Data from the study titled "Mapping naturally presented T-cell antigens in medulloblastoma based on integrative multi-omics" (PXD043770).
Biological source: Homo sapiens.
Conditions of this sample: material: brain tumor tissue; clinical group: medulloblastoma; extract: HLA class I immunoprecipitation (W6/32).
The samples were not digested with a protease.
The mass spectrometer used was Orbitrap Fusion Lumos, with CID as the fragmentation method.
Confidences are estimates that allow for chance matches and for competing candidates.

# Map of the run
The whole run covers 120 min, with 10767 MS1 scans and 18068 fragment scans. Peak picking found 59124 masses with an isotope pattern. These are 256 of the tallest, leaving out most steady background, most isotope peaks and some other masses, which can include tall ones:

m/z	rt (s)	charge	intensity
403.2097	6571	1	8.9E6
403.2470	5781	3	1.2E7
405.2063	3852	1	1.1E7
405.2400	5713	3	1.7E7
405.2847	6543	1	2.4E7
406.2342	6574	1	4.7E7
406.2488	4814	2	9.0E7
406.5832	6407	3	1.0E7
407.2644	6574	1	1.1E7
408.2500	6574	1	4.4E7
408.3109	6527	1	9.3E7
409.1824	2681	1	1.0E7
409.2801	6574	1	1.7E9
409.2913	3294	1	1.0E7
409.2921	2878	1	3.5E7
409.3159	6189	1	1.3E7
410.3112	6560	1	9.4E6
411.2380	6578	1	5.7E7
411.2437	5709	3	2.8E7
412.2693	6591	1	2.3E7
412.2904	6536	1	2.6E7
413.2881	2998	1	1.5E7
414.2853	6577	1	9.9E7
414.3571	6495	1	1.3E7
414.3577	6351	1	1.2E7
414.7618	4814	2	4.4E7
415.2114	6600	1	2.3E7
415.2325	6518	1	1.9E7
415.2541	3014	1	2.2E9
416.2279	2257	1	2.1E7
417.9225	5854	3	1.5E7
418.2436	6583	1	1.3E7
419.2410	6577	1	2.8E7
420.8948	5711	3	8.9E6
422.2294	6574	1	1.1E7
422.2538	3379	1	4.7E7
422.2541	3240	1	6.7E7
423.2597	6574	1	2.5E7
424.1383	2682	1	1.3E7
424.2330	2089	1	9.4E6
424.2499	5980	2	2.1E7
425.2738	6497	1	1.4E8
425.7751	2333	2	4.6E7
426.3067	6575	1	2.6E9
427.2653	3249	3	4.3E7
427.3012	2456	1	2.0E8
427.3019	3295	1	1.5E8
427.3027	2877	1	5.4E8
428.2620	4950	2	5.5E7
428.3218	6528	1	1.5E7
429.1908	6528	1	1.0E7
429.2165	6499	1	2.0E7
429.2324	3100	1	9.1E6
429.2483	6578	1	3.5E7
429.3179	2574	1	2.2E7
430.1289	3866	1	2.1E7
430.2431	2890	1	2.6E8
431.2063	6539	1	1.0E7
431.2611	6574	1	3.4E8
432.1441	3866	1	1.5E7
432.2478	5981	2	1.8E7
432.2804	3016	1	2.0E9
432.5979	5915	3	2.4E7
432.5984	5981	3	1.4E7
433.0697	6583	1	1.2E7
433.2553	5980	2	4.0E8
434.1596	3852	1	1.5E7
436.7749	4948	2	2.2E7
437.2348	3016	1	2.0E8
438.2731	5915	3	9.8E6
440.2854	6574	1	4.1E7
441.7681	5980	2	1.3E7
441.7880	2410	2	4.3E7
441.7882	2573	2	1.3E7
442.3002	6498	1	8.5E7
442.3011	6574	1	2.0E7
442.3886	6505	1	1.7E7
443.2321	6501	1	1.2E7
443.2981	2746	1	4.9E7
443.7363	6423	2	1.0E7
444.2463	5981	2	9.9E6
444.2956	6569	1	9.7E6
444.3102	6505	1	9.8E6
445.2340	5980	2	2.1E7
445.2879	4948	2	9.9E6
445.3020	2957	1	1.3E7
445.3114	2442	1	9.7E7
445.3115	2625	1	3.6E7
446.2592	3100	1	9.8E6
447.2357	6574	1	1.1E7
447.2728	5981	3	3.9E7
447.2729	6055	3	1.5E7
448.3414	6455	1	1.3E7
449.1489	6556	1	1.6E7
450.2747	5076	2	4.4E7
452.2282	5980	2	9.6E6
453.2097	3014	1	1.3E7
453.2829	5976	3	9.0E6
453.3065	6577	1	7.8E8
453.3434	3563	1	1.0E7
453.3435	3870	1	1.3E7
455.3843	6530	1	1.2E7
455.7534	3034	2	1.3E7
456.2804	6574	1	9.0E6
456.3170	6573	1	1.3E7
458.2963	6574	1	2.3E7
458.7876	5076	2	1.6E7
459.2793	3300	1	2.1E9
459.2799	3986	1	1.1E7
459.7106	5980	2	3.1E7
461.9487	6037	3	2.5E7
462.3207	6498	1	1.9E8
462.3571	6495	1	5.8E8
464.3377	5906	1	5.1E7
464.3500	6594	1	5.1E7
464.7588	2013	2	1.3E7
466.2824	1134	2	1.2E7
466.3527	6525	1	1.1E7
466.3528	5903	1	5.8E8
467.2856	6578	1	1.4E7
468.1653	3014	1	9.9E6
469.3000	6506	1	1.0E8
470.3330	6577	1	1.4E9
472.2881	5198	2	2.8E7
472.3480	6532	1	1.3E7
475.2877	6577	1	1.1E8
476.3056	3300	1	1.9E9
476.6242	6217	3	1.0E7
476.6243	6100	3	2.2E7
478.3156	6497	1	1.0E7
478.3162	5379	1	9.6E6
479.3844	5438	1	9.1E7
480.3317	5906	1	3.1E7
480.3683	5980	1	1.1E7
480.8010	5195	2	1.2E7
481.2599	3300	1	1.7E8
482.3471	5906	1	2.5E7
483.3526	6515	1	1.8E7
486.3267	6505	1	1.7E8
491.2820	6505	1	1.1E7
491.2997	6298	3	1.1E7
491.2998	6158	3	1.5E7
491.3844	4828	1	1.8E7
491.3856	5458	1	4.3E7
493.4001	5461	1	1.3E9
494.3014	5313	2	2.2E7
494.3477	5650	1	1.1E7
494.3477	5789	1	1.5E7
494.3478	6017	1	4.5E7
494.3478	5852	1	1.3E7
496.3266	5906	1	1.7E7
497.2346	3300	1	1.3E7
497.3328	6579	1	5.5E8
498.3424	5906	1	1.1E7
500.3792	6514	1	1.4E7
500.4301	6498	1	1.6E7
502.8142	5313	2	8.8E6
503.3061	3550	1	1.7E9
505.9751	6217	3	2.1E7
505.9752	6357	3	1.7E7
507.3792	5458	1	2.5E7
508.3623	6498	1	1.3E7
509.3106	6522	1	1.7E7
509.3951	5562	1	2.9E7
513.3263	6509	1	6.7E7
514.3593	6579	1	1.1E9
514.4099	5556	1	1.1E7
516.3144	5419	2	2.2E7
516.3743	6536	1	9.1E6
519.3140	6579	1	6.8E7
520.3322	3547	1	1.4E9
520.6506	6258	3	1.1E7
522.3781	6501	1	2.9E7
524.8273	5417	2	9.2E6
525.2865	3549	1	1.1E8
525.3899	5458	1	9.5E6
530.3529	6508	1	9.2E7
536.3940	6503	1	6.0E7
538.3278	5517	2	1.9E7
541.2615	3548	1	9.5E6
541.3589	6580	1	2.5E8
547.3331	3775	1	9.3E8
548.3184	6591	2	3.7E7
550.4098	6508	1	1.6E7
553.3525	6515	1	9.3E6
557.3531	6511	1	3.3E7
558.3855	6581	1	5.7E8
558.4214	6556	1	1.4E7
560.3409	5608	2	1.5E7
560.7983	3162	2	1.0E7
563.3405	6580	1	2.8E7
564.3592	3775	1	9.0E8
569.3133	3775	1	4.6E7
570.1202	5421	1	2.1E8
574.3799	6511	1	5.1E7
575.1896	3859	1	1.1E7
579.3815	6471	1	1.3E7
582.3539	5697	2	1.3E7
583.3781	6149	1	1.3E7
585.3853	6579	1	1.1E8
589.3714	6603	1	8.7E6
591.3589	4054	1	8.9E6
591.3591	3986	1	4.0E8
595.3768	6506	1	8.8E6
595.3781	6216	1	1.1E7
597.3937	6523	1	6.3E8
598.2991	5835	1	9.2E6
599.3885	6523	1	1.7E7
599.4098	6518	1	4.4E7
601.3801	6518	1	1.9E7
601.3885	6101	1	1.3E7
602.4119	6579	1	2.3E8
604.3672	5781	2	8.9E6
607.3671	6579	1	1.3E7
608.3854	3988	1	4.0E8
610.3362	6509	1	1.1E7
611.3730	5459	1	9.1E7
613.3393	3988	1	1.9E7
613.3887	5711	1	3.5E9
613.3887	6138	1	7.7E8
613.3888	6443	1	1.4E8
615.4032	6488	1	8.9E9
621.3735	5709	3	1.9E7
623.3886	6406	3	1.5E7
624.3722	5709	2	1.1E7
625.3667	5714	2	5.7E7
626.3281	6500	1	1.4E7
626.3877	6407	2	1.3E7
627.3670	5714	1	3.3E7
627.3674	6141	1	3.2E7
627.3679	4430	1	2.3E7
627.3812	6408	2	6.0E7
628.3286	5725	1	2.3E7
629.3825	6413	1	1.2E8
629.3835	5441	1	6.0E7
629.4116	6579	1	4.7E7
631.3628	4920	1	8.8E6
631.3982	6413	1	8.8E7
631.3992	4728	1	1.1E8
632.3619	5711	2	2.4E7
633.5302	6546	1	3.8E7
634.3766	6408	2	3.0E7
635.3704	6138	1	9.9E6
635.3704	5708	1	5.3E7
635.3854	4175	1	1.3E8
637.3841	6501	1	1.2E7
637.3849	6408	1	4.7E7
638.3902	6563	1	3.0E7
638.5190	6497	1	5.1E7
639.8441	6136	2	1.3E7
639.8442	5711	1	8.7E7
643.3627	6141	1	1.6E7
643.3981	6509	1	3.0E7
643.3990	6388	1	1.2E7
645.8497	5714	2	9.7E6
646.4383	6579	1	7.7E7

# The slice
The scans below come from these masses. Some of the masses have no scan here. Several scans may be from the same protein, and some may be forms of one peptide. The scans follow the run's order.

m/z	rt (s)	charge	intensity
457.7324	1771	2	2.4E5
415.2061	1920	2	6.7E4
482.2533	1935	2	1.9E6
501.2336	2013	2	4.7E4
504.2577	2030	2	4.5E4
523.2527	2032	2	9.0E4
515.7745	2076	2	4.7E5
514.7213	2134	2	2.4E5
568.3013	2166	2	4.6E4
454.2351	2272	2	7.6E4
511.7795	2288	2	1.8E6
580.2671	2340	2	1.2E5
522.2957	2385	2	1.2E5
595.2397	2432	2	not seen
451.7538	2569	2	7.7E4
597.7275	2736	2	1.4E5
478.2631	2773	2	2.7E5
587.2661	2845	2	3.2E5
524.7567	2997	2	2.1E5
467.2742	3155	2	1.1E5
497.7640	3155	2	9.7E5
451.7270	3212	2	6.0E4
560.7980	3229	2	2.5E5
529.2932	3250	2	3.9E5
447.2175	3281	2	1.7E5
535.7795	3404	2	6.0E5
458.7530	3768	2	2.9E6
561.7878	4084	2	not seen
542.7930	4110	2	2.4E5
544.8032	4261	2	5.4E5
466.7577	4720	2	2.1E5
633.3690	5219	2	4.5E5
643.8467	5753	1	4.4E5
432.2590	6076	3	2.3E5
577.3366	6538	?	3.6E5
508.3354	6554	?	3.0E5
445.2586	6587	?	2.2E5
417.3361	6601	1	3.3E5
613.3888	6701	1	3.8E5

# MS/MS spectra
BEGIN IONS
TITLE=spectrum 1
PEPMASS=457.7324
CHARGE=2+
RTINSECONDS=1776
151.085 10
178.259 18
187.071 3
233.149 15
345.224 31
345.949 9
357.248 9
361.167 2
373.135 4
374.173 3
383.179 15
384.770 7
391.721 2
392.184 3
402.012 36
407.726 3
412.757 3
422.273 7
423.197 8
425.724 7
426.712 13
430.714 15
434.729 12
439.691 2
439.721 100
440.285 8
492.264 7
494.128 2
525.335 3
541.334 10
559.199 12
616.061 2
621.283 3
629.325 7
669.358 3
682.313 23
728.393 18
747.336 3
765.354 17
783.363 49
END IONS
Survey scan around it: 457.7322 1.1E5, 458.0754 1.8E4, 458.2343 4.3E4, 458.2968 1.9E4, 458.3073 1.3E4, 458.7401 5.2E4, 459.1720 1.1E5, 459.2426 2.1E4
Peptide call: GEVHTGTTI [very high]
From: Proteasome subunit beta type-9 (PSMB9, P28065)
Annotated peaks: y2 (233.149) | y5 (492.264) | y6 (629.325) | y7 (728.393) | b2 (187.071) | b4 (423.197) | b7 (682.313) | b8 (783.363) | b8^2+ (392.184) | b8-18 (765.354) | b8-18^2+ (383.179)

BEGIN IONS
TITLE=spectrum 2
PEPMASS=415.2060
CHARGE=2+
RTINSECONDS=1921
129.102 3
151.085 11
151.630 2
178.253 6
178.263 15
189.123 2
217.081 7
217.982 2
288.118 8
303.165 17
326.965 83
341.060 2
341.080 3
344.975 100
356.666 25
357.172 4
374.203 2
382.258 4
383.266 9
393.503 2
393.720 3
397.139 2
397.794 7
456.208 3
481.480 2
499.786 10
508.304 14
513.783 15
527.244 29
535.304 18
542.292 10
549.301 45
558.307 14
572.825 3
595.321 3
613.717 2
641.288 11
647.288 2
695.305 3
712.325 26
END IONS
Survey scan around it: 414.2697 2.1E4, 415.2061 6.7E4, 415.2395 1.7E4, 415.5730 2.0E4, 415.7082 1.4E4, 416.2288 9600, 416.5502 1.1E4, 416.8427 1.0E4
Peptide call: SEAPAANAV [very high]
From: PDZ domain-containing protein 2 (PDZD2, O15018)
Annotated peaks: y2 (189.123) | y3 (303.165) | y4 (374.203) | y6 (542.292) | b2 (217.081) | b3 (288.118) | b5 (456.208) | b6 (527.244) | b7 (641.288) | b8 (712.325) | y4-17 (357.172) | b8-17 (695.305)

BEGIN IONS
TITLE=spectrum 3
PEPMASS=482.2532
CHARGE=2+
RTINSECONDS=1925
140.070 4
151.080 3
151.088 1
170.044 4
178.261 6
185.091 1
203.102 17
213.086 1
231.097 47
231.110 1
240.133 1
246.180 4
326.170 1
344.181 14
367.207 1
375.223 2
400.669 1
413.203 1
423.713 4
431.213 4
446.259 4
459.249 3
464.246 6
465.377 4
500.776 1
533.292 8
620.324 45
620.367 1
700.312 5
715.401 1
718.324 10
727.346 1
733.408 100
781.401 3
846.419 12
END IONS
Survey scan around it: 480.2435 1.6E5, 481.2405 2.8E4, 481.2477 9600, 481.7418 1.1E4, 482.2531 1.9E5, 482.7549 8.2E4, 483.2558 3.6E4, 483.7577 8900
Peptide call: TEISSAEKV [very high]
From: Microtubule-associated protein 4 (MAP4, P27816)
Annotated peaks: y2 (246.180) | y3 (375.223) | y4 (446.259) | y5 (533.292) | y6 (620.324) | y7 (733.408) | y7^2+ (367.207) | b2 (231.097) | b3 (344.181) | b4 (431.213) | b7 (718.324) | b8 (846.419) | b8^2+ (423.713) | y7-18 (715.401) | b2-18 (213.086) | b3-18 (326.170) | b4-18 (413.203) | b7-18 (700.312) | a2 (203.102)

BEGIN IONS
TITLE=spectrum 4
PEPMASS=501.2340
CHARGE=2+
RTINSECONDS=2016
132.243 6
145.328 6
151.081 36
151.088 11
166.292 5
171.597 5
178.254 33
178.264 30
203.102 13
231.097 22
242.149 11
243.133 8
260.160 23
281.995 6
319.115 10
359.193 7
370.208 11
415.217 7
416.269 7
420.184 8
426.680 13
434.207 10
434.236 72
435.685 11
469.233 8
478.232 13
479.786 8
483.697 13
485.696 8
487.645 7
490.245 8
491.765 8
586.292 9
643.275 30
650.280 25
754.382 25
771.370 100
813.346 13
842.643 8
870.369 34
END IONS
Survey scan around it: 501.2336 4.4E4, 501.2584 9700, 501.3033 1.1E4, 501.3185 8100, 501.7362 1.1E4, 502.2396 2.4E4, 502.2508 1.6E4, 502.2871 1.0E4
Peptide call: TEKSGM[Oxidation]YGI [very high]
From: Protein CEBPZOS (CEBPZOS, A8MTT3)
Annotated peaks: y6 (643.275) | y7 (771.370) | b2 (231.097) | b3 (359.193) | b6 (650.280) | b7 (813.346) | b8 (870.369) | b8^2+ (435.685) | b8-18^2+ (426.680) | a2 (203.102) | precursor-64^2+ (469.233)

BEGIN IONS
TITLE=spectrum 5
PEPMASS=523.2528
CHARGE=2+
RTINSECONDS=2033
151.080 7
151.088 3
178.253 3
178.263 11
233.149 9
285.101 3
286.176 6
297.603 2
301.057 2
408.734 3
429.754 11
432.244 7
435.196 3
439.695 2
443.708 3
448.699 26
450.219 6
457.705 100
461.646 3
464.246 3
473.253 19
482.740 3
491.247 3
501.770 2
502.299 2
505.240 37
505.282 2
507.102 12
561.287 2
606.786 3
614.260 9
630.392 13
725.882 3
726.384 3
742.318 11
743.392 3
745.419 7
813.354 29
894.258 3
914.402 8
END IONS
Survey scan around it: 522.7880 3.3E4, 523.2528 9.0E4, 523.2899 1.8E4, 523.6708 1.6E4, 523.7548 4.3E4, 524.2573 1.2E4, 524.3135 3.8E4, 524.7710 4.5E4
Peptide call: M[Oxidation]HTVEQATL [very high]
From: Adhesion G protein-coupled receptor L4 (ADGRL4, Q9HBW9)
Annotated peaks: y2 (233.149) | y4 (432.244) | y5 (561.287) | b2 (285.101) | b5 (614.260) | b6 (742.318) | b7 (813.354) | b8 (914.402) | b8^2+ (457.705) | y3-18 (286.176) | y7-18 (743.392) | b8-18^2+ (448.699)

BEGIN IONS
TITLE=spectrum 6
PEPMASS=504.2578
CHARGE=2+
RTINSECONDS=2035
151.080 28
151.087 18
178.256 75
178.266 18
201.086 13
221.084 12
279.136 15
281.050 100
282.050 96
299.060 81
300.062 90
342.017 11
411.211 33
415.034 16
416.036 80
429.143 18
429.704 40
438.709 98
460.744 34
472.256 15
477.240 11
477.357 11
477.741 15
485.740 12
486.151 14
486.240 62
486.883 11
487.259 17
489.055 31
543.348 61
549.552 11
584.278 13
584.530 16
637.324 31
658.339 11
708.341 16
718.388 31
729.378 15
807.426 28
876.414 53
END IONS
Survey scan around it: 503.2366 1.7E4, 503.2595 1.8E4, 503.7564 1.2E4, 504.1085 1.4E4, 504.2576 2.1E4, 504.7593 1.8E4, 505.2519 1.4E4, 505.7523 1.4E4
Peptide call: AEVKETAM[Oxidation]I [moderate]
From: Striatin (STRN, O43815), if the peptide is right
Annotated peaks: y2 (279.136) | y7 (807.426) | b2 (201.086) | b6 (658.339) | b7 (729.378) | b8 (876.414) | b8^2+ (438.709) | b8-18^2+ (429.704) | precursor-64^2+ (472.256)

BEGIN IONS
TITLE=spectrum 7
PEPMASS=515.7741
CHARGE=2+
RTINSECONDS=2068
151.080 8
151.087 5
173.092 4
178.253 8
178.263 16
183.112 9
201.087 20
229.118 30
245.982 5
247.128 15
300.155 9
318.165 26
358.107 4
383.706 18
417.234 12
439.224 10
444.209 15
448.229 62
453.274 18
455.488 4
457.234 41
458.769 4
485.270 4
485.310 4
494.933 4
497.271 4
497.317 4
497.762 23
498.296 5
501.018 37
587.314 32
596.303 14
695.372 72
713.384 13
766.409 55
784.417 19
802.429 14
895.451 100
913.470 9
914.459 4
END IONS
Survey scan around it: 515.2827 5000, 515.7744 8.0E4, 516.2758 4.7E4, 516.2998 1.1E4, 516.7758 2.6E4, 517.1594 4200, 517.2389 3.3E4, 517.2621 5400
Peptide call: EVKEQVAEV [very high]
From: Apolipoprotein E (APOE, P02649)
Annotated peaks: y2 (247.128) | y3 (318.165) | y4 (417.234) | y7 (802.429) | b2 (229.118) | b6 (713.384) | b7 (784.417) | b8 (913.470) | b8^2+ (457.234) | y3-18 (300.155) | b5-18 (596.303) | b6-18 (695.372) | b7-18 (766.409) | b7-18^2+ (383.706) | b8-18 (895.451) | b8-18^2+ (448.229) | int AE-28 (173.092) | int AE (201.087) | int VKEQ (485.270)

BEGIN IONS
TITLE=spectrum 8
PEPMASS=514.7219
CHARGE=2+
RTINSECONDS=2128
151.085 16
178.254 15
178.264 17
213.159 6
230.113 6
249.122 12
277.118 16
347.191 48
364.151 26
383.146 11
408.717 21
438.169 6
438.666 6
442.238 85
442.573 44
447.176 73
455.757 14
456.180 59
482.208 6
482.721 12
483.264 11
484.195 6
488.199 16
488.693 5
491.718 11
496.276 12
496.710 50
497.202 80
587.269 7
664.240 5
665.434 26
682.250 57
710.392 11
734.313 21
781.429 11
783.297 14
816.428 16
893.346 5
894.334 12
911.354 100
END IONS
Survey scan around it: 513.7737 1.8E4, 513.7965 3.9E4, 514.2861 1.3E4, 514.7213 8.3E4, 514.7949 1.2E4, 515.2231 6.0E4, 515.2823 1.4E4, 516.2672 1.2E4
Peptide call: FESGNM[Oxidation]TQV [very high]
From: Calponin-2 (CNN2, Q99439)
Annotated peaks: y3 (347.191) | b2 (277.118) | b3 (364.151) | b6 (682.250) | b7 (783.297) | b8 (911.354) | y7-18 (734.313) | b6-18 (664.240) | b8-18 (893.346) | b8-17 (894.334) | a2 (249.122) | precursor-64^2+ (482.721)

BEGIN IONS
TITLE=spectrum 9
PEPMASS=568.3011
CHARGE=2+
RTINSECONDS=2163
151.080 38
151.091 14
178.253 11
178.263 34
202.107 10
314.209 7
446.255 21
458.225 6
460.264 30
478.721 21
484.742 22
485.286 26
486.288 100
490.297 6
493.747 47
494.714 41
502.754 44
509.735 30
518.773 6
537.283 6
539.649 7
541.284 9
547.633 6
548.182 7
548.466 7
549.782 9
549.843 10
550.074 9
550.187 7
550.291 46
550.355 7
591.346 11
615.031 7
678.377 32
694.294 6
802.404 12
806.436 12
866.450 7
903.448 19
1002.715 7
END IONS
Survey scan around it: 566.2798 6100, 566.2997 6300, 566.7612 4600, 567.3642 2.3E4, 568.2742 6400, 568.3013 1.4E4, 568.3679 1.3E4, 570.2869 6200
Peptide call: SEIQSTRTTI [very high]
From: Adhesion G protein-coupled receptor L4 (ADGRL4, Q9HBW9)
Annotated peaks: y4 (490.297) | y5 (591.346) | y6 (678.377) | y7 (806.436) | y8^2+ (460.264) | b4 (458.225) | b7 (802.404) | b8 (903.448) | b9^2+ (502.754) | b9-18^2+ (493.747)

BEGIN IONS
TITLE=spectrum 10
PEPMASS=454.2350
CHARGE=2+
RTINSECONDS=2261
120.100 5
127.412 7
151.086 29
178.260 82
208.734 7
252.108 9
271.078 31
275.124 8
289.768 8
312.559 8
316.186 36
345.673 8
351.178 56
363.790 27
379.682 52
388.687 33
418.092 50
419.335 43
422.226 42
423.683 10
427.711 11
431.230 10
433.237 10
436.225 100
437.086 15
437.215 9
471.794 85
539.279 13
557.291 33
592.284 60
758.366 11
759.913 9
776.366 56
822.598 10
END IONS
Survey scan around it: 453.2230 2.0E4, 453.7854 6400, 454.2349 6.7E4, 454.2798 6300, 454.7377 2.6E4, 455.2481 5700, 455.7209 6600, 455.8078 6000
Peptide call: NHVPSGPSI [very high]
From: Msx2-interacting protein (SPEN, Q96T58)
Annotated peaks: y3 (316.186) | y6 (557.291) | b2 (252.108) | b3 (351.178) | b6 (592.284) | b8 (776.366) | b8^2+ (388.687) | y6-18 (539.279) | b8-18^2+ (379.682)

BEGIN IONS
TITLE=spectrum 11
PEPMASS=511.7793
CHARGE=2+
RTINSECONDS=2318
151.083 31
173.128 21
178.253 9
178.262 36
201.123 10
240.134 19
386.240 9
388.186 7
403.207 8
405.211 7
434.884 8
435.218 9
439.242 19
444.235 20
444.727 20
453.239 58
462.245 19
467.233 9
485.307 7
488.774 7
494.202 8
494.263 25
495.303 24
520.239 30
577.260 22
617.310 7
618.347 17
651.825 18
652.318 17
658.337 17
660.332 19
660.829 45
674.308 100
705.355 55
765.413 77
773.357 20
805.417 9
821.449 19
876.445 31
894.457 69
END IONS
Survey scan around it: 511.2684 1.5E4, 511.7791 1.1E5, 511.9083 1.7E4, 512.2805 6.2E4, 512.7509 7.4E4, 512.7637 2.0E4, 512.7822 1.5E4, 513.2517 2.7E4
Peptide call: KEFDGKSLV [very high]
From: Heat shock protein HSP 90-beta (HSP90AB1, P08238) (or a close relative)
Annotated peaks: y6 (618.347) | y7 (765.413) | y8 (894.457) | b3 (405.211) | b4 (520.239) | b5 (577.260) | b6 (705.355) | b8^2+ (453.239) | y5-18 (485.307) | y8-18 (876.445) | b2-18 (240.134) | b3-17 (388.186) | b8-18^2+ (444.235) | b8-17^2+ (444.727) | int SL-28 (173.128) | int SL (201.123) | int GKSL (386.240)

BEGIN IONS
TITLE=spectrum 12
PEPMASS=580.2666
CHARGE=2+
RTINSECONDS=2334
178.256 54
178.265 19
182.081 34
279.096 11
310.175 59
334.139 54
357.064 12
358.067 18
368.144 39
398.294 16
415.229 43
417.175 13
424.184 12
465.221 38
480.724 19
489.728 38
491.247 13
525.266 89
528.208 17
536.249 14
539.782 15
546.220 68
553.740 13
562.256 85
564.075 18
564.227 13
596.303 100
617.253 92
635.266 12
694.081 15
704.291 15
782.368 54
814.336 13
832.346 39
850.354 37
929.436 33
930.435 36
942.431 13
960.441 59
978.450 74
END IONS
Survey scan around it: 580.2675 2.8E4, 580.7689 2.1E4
Peptide call: ETFGEASQKY [very high]
From: Mediator of RNA polymerase II transcription subunit 13-like (MED13L, Q71F56)
Annotated peaks: y1 (182.081) | y2 (310.175) | y4 (525.266) | y5 (596.303) | y7 (782.368) | y8 (929.436) | y8^2+ (465.221) | b5 (564.227) | b6 (635.266) | b8 (850.354) | b9 (978.450) | b9^2+ (489.728) | b4-18 (417.175) | b5-18 (546.220) | b6-18 (617.253) | b7-18 (704.291) | b8-18 (832.346) | b9-18 (960.441) | b9-18^2+ (480.724) | int FGE (334.139) | int ASQK (415.229) | y8 13C (930.435)

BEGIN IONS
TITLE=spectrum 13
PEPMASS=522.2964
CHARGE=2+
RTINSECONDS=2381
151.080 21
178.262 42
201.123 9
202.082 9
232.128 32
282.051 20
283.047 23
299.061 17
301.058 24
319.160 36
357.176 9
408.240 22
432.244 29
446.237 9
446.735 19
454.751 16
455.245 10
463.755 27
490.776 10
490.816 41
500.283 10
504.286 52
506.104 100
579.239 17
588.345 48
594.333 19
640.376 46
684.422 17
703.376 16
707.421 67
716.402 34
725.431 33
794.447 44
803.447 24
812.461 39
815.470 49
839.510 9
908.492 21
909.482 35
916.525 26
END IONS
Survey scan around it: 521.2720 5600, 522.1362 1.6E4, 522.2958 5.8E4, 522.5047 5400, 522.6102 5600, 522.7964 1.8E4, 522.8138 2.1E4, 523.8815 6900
Peptide call: EVVQRISNV [very high]
From: Peptidylprolyl isomerase domain and WD repeat-containing protein 1 (PPWD1, Q96BP3)
Annotated peaks: y2 (232.128) | y3 (319.160) | y4 (432.244) | y5 (588.345) | y6 (716.402) | y7 (815.470) | y7^2+ (408.240) | b6 (725.431) | b7 (812.461) | b8^2+ (463.755) | b5-18 (594.333) | b6-18 (707.421) | b7-18 (794.447) | b8-18 (908.492) | b8-17 (909.482) | b8-18^2+ (454.751) | b8-17^2+ (455.245) | a2 (201.123) | int SN (202.082)

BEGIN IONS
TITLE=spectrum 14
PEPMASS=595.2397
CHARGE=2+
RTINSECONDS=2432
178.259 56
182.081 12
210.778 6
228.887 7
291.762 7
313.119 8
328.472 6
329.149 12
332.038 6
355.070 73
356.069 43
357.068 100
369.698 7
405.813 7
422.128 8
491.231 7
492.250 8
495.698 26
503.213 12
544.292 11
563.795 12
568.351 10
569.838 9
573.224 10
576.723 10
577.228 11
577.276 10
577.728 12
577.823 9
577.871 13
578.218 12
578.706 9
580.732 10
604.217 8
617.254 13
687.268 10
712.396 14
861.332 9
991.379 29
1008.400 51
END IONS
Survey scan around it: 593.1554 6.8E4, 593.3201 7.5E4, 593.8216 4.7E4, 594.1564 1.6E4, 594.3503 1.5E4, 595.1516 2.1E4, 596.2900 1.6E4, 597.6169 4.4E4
Peptide call: ETNNNNSSFY [high]
From: CD9 antigen (CD9, P21926)
Annotated peaks: y1 (182.081) | y2 (329.149) | y4 (503.213) | y5 (617.254) | b5 (573.224) | b6 (687.268) | b8 (861.332) | b9 (1008.400) | b9-17 (991.379)

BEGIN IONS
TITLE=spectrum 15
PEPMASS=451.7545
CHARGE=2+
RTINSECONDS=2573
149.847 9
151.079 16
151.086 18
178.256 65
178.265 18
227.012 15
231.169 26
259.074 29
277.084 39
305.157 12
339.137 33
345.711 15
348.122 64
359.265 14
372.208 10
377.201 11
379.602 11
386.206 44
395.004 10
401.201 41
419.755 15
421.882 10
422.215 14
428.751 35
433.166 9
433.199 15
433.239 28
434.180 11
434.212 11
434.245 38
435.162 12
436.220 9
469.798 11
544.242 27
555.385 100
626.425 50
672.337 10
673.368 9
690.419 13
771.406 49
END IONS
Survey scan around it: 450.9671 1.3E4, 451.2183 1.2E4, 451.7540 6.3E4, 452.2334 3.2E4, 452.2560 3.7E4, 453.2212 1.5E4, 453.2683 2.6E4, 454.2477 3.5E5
Peptide call: M[Oxidation]EAPVKVI [very high]
From: Mitogen-activated protein kinase kinase kinase 20 (MAP3K20, Q9NYL2)
Annotated peaks: y2 (231.169) | y3 (359.265) | y5 (555.385) | y6 (626.425) | b2 (277.084) | b3 (348.122) | b5 (544.242) | b6 (672.337) | b7 (771.406) | b7^2+ (386.206) | b2-18 (259.074) | b7-18^2+ (377.201) | precursor-64^2+ (419.755)

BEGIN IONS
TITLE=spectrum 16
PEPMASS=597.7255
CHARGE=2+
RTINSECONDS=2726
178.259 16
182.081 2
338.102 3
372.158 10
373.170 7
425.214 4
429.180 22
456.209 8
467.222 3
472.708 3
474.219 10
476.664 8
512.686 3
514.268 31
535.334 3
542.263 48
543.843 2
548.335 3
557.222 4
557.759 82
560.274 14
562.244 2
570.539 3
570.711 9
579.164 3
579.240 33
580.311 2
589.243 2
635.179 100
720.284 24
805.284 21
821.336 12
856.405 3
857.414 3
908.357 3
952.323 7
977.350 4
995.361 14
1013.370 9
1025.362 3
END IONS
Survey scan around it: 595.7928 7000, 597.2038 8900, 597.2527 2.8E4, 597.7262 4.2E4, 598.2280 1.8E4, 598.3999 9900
Peptide call: unassigned

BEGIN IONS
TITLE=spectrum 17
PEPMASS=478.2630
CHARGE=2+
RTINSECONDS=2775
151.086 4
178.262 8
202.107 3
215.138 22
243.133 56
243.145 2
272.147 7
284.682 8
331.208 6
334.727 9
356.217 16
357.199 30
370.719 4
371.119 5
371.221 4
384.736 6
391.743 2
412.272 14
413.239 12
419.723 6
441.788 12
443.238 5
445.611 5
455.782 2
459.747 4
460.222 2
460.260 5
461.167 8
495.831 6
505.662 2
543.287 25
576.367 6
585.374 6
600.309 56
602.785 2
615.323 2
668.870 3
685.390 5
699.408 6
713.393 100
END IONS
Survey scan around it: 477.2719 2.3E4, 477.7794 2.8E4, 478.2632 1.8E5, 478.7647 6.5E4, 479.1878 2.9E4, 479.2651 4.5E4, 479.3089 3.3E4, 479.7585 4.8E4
Peptide call: IEIGPDGRV [very high]
From: Heterogeneous nuclear ribonucleoprotein H (HNRNPH1, P31943) (or a close relative)
Annotated peaks: y3 (331.208) | y5 (543.287) | y5^2+ (272.147) | y6 (600.309) | y7 (713.393) | y7^2+ (357.199) | b2 (243.133) | b3 (356.217) | b4 (413.239) | b8^2+ (419.723) | a2 (215.138)

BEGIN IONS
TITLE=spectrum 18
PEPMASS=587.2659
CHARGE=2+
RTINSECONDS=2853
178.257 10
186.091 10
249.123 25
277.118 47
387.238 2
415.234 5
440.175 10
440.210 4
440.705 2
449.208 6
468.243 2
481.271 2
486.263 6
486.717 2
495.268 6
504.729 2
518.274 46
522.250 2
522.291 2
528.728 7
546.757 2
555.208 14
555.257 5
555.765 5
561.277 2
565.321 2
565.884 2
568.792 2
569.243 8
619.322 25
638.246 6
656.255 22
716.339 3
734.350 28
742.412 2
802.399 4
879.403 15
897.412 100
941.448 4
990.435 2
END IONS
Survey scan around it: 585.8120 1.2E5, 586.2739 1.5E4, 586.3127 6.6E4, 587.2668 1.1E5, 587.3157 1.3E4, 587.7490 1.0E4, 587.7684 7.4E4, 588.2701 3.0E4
Peptide call: FEYDTPRM[Oxidation]V [very high]
From: P2X purinoceptor 1 (P2RX1, P51575)
Annotated peaks: y4 (518.274) | y5 (619.322) | y6 (734.350) | y7 (897.412) | y7^2+ (449.208) | b2 (277.118) | b4 (555.208) | b5 (656.255) | b8^2+ (528.728) | y6-18 (716.339) | y7-18 (879.403) | y8-18^2+ (504.729) | b5-18 (638.246) | a2 (249.123)

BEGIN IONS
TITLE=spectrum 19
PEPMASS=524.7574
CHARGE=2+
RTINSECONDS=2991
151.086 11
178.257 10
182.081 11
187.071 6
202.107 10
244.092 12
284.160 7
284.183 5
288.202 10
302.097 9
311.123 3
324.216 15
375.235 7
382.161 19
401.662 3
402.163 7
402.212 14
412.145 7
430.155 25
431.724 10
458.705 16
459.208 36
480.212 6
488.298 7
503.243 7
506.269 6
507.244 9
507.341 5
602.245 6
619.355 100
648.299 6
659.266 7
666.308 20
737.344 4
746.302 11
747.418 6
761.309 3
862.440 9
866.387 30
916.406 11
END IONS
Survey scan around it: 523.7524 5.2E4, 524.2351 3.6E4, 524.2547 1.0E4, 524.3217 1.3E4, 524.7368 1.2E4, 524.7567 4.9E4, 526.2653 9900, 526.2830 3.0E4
Peptide call: GEDQPFSRL [very high]
From: Paladin (PALD1, Q9ULE6)
Annotated peaks: y2 (288.202) | y3 (375.235) | y5 (619.355) | y6 (747.418) | y7 (862.440) | y7^2+ (431.724) | b2 (187.071) | b3 (302.097) | b4 (430.155) | b7 (761.309) | b8^2+ (459.208) | b4-18 (412.145) | a4 (402.163) | int DQ (244.092)

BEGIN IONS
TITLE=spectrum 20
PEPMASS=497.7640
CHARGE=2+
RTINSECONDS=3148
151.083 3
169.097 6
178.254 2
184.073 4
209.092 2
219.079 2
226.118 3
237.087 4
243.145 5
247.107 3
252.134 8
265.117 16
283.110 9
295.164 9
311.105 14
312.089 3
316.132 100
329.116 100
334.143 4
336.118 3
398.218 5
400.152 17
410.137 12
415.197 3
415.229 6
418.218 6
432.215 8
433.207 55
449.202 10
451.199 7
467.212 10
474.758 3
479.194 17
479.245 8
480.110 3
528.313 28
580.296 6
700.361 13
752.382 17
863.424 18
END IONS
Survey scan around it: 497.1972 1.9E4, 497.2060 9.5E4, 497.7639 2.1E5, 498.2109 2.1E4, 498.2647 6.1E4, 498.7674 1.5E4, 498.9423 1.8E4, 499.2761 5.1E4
Peptide call: NKTAIGDYL [very high]
From: Cytohesin-1 (CYTH1, Q15438) (or a close relative)
Annotated peaks: y2 (295.164) | y4 (467.212) | y5 (580.296) | y7 (752.382) | b2 (243.145) | b4 (415.229) | b5 (528.313) | b7 (700.361) | b8 (863.424) | b8^2+ (432.215) | y4-18 (449.202) | b2-17 (226.118) | int GDY (336.118)

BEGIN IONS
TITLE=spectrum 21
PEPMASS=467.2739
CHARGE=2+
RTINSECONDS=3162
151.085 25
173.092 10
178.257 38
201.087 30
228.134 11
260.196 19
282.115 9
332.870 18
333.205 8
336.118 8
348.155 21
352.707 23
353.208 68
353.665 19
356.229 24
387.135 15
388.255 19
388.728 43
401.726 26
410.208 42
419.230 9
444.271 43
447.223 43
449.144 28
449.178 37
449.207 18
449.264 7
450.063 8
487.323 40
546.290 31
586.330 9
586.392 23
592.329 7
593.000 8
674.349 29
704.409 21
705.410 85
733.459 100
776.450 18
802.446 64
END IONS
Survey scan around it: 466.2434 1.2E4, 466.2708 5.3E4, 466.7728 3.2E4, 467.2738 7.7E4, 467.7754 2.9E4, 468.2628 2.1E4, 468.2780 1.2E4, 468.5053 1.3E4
Peptide call: AEFVVQKI [very high]
From: DnaJ homolog subfamily C member 13 (DNAJC13, O75165)
Annotated peaks: y2 (260.196) | y3 (388.255) | y4 (487.323) | y5 (586.392) | y6 (733.459) | b2 (201.087) | b3 (348.155) | b4 (447.223) | b5 (546.290) | b6 (674.349) | b7 (802.446) | b7^2+ (401.726) | a2 (173.092) | a4 (419.230) | int VQ (228.134) | int VQK (356.229)

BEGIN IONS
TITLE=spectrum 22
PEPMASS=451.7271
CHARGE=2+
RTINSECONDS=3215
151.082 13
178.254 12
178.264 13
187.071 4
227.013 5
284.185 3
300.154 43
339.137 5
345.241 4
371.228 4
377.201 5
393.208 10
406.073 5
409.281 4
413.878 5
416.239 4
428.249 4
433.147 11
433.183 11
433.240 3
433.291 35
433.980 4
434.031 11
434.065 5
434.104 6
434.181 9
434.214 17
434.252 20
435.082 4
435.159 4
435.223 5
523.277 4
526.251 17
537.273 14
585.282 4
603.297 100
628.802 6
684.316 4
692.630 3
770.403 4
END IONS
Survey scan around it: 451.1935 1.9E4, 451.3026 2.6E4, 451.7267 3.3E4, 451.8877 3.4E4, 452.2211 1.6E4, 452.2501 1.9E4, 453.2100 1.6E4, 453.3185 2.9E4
Peptide call: GELPEGTSI [very high]
From: Transcriptional regulator protein Pur-beta (PURB, Q96QR8)
Annotated peaks: y4 (377.201) | y6 (603.297) | b2 (187.071) | b3 (300.154) | b5 (526.251) | b7 (684.316) | y6-18 (585.282)

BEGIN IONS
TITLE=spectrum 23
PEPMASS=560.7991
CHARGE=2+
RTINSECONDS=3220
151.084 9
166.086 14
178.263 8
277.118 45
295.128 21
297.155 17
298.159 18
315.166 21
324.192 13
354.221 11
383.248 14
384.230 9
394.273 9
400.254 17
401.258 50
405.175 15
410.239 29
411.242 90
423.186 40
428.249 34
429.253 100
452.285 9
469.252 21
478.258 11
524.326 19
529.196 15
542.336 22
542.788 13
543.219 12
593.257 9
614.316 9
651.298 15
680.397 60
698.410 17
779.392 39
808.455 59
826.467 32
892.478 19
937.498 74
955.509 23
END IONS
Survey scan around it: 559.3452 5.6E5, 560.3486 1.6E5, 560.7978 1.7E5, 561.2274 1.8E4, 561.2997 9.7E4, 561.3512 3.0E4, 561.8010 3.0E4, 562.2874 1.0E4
Peptide call: EVIKEVQEF [very high]
From: CD9 antigen (CD9, P21926)
Annotated peaks: y1 (166.086) | y2 (295.128) | y3 (423.186) | y5 (651.298) | y6 (779.392) | y7 (892.478) | b6 (698.410) | b7 (826.467) | b8 (955.509) | b8^2+ (478.258) | y2-18 (277.118) | y3-18 (405.175) | b3-18 (324.192) | b4-18 (452.285) | b6-18 (680.397) | b7-18 (808.455) | b8-18 (937.498) | b8-18^2+ (469.252)

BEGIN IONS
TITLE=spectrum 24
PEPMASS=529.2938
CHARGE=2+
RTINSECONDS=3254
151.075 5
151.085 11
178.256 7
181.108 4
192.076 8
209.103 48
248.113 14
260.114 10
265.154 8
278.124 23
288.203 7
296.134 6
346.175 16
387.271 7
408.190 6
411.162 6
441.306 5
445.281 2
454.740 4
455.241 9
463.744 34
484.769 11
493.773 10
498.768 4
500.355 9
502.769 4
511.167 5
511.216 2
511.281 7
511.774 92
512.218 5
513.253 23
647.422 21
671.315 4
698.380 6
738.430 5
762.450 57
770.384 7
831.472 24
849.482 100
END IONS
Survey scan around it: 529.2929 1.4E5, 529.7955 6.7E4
Peptide call: AHSDFIVRL [very high]
From: cGMP-dependent protein kinase 1 (PRKG1, Q13976)
Annotated peaks: y2 (288.203) | y3 (387.271) | y4 (500.355) | y5 (647.422) | y6 (762.450) | y7 (849.482) | y8^2+ (493.773) | b2 (209.103) | b3 (296.134) | b4 (411.162) | b6 (671.315) | b7 (770.384) | b8^2+ (463.744) | y7-18 (831.472) | y8-18^2+ (484.769) | b3-18 (278.124) | b8-18^2+ (454.740) | a2 (181.108)

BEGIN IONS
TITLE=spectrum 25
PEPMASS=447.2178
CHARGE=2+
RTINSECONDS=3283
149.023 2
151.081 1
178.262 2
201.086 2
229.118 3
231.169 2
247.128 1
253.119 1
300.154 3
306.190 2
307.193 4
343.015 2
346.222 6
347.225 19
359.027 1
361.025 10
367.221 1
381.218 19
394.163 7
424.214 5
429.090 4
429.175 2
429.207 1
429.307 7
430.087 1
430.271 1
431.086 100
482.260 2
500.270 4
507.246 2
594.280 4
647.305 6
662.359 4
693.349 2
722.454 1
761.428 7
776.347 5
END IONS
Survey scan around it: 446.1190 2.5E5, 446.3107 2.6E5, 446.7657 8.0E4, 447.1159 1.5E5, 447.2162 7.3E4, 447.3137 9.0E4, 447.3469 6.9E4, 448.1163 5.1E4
Peptide call: AEVSLM[Oxidation]EV [very high]
From: FACT complex subunit SSRP1 (SSRP1, Q08945)
Annotated peaks: y2 (247.128) | y3 (394.163) | y4 (507.246) | y5 (594.280) | y6 (693.349) | b2 (201.086) | b3 (300.154) | b5 (500.270) | b6 (647.305) | b7 (776.347) | y2-18 (229.118) | b5-18 (482.260)

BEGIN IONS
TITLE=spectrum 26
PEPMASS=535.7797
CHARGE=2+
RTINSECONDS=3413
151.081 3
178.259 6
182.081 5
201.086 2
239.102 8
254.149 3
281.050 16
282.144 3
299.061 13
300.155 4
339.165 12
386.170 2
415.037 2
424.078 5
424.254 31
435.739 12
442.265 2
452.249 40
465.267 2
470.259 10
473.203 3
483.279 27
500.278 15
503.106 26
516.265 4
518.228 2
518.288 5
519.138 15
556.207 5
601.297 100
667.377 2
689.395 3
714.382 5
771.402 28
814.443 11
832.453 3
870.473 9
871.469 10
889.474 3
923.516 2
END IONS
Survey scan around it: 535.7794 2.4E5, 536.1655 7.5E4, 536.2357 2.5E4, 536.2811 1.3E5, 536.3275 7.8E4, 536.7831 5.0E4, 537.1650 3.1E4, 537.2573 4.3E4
Peptide call: EAVGIKSFGY [very high]
From: Integrin alpha-7 (ITGA7, Q13683)
Annotated peaks: y1 (182.081) | y2 (239.102) | y3 (386.170) | y4 (473.203) | y5 (601.297) | y6 (714.382) | y7 (771.402) | y8 (870.473) | y8^2+ (435.739) | b2 (201.086) | b3 (300.155) | b5 (470.259) | b8 (832.453) | b9 (889.474) | b3-18 (282.144) | b4-18 (339.165) | b5-18 (452.249) | b7-18 (667.377) | b8-18 (814.443) | b9-18 (871.469) | a5 (442.265)

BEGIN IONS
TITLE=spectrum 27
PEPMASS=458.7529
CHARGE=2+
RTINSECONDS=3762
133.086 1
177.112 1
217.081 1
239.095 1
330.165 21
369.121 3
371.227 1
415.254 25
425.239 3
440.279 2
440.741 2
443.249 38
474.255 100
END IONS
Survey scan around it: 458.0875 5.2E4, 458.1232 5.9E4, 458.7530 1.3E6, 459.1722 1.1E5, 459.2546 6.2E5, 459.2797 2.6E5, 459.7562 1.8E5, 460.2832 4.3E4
Peptide call: SELIPGTTV [high]
From: Integrin beta-3 (ITGB3, P05106)
Annotated peaks: y5 (474.255) | b2 (217.081) | b3 (330.165) | b4 (443.249) | b4-18 (425.239) | a4 (415.254)

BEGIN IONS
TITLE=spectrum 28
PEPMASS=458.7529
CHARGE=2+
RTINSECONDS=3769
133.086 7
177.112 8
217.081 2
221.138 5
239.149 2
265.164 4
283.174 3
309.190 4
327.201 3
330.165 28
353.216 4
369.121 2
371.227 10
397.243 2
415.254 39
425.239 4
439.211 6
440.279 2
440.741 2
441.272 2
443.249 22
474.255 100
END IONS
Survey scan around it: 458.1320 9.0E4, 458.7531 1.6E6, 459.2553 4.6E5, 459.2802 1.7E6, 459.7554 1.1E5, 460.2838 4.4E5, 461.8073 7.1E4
The same precursor as scan 27 and at about the same time. Recurring here: that scan's b2, b3, b4 and y5.
Peptide call: SELIPGTTV [high]
From: Integrin beta-3 (ITGB3, P05106)
Annotated peaks: y5 (474.255) | b2 (217.081) | b3 (330.165) | b4 (443.249) | b4-18 (425.239) | a4 (415.254)

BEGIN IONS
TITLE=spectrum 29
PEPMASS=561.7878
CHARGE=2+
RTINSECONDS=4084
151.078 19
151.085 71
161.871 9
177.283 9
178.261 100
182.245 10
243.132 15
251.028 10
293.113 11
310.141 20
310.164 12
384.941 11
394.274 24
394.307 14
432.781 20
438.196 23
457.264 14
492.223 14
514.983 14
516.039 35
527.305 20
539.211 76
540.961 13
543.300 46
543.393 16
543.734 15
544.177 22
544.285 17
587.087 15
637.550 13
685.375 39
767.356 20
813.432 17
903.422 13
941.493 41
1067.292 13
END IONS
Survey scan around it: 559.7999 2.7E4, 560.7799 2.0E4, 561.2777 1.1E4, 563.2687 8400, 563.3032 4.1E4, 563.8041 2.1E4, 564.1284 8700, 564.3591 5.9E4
Peptide call: EIISELQQY [high]
From: Helicase ARIP4 (RAD54L2, Q9Y4B4)
Annotated peaks: y2 (310.141) | y3 (438.196) | y6 (767.356) | b2 (243.132) | b6 (685.375) | b7 (813.432) | b8 (941.493) | y2-17 (293.113)

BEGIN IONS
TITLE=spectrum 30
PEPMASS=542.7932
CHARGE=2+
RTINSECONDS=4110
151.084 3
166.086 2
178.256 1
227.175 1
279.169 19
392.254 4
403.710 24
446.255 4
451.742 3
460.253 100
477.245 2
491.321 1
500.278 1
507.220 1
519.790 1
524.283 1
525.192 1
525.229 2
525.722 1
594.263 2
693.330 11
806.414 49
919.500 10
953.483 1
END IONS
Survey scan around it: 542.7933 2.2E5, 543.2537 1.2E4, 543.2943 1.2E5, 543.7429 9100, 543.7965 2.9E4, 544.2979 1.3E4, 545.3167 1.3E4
Peptide call: NHDVQVILF [very high]
From: Enhancer of mRNA-decapping protein 3 (EDC3, Q96F86)
Annotated peaks: y1 (166.086) | y2 (279.169) | y3 (392.254) | y4 (491.321) | b5 (594.263) | b6 (693.330) | b7 (806.414) | b7^2+ (403.710) | b8 (919.500) | b8^2+ (460.253) | b8-17^2+ (451.742) | int IL (227.175)

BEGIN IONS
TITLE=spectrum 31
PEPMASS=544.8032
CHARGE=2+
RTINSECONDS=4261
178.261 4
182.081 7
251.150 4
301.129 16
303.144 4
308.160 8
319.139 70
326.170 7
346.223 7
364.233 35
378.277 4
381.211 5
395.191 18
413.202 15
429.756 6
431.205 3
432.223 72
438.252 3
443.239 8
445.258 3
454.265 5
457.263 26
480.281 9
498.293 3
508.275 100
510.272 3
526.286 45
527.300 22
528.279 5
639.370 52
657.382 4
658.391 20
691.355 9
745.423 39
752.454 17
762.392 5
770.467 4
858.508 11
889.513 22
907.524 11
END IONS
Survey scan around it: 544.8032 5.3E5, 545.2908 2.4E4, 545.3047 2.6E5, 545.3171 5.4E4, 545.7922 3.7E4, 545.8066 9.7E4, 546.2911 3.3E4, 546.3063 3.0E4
Peptide call: ETISLIIHY [very high]
From: AP-2 complex subunit alpha-1 (AP2A1, O95782)
Annotated peaks: y1 (182.081) | y2 (319.139) | y3 (432.223) | y5 (658.391) | y6 (745.423) | y7 (858.508) | y7^2+ (429.756) | y8^2+ (480.281) | b6 (657.382) | b7 (770.467) | b8 (907.524) | b8^2+ (454.265) | y2-18 (301.129) | y4-18 (527.300) | b3-18 (326.170) | b4-18 (413.202) | b5-18 (526.286) | b6-18 (639.370) | b7-18 (752.454) | b8-18 (889.513) | b8-18^2+ (445.258) | int IH (251.150) | int IIH (364.233)

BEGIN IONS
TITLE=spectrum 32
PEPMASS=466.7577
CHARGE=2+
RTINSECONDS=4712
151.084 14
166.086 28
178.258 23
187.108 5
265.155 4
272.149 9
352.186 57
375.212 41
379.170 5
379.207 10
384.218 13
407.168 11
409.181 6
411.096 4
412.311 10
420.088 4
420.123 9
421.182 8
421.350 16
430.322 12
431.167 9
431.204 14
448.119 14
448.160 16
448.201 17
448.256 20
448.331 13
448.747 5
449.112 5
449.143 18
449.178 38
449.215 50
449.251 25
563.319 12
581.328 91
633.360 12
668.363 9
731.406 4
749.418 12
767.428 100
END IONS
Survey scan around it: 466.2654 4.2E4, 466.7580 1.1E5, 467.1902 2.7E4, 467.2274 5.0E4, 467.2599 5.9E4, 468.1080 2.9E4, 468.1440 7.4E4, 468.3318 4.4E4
Peptide call: EVAPALSVF [very high]
From: Striatin (STRN, O43815)
Annotated peaks: y1 (166.086) | y2 (265.155) | y3 (352.186) | y6 (633.360) | b6 (581.328) | b7 (668.363) | b8 (767.428) | b6-18 (563.319) | b8-18 (749.418) | int SV (187.108)

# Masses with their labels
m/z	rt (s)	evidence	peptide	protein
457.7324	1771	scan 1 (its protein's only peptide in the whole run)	GEVHTGTTI	PSMB9 (rests on one peptide)
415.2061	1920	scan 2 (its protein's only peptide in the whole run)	SEAPAANAV	PDZD2 (rests on one peptide)
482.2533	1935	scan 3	TEISSAEKV	MAP4
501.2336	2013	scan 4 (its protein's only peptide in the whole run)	TEKSGM[Oxidation]YGI	CEBPZOS (rests on one peptide)
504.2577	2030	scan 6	AEVKETAM[Oxidation]I (uncertain)	STRN, if the peptide is right
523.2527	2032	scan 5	M[Oxidation]HTVEQATL	ADGRL4
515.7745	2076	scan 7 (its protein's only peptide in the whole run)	EVKEQVAEV	APOE (rests on one peptide)
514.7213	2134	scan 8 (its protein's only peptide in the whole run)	FESGNM[Oxidation]TQV	CNN2 (rests on one peptide)
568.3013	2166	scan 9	SEIQSTRTTI	ADGRL4
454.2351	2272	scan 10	NHVPSGPSI	SPEN
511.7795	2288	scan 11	KEFDGKSLV	HSP90AB1 (or a close relative)
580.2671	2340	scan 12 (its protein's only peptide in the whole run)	ETFGEASQKY	MED13L (rests on one peptide)
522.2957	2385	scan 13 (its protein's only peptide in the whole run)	EVVQRISNV	PPWD1 (rests on one peptide)
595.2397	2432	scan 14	ETNNNNSSFY	CD9
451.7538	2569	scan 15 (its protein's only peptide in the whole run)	M[Oxidation]EAPVKVI	MAP3K20 (rests on one peptide)
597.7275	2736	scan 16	unknown	-
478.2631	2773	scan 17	IEIGPDGRV	HNRNPH1 (or a close relative)
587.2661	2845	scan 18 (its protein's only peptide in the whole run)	FEYDTPRM[Oxidation]V	P2RX1 (rests on one peptide)
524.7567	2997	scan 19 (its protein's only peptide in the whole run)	GEDQPFSRL	PALD1 (rests on one peptide)
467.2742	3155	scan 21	AEFVVQKI	DNAJC13
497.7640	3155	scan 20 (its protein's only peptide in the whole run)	NKTAIGDYL	CYTH1 (or a close relative) (rests on one peptide)
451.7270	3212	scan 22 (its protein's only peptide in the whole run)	GELPEGTSI	PURB (rests on one peptide)
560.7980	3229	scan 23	EVIKEVQEF	CD9
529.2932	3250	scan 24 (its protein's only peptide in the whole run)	AHSDFIVRL	PRKG1 (rests on one peptide)
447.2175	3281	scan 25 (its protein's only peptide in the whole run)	AEVSLM[Oxidation]EV	SSRP1 (rests on one peptide)
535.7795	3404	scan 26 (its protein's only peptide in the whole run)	EAVGIKSFGY	ITGA7 (rests on one peptide)
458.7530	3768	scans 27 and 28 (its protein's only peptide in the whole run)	SELIPGTTV	ITGB3 (rests on one peptide)
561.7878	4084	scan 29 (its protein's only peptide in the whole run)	EIISELQQY	RAD54L2 (rests on one peptide)
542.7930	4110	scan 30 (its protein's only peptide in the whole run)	NHDVQVILF	EDC3 (rests on one peptide)
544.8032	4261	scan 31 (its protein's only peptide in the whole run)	ETISLIIHY	AP2A1 (rests on one peptide)
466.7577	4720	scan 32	EVAPALSVF	STRN
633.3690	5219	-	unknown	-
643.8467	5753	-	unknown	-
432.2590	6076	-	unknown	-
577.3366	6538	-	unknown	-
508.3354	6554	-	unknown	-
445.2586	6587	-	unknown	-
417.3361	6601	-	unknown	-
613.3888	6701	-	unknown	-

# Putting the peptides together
- Scans 5 and 9: 2 peptides of Adhesion G protein-coupled receptor L4 (ADGRL4, Q9HBW9). These scans cover residues 226-234 and 453-462 of its 690 residues.
- Scans 14 and 23: 2 peptides of CD9 antigen (CD9, P21926). These scans cover residues 48-57 and 116-124 of its 228 residues.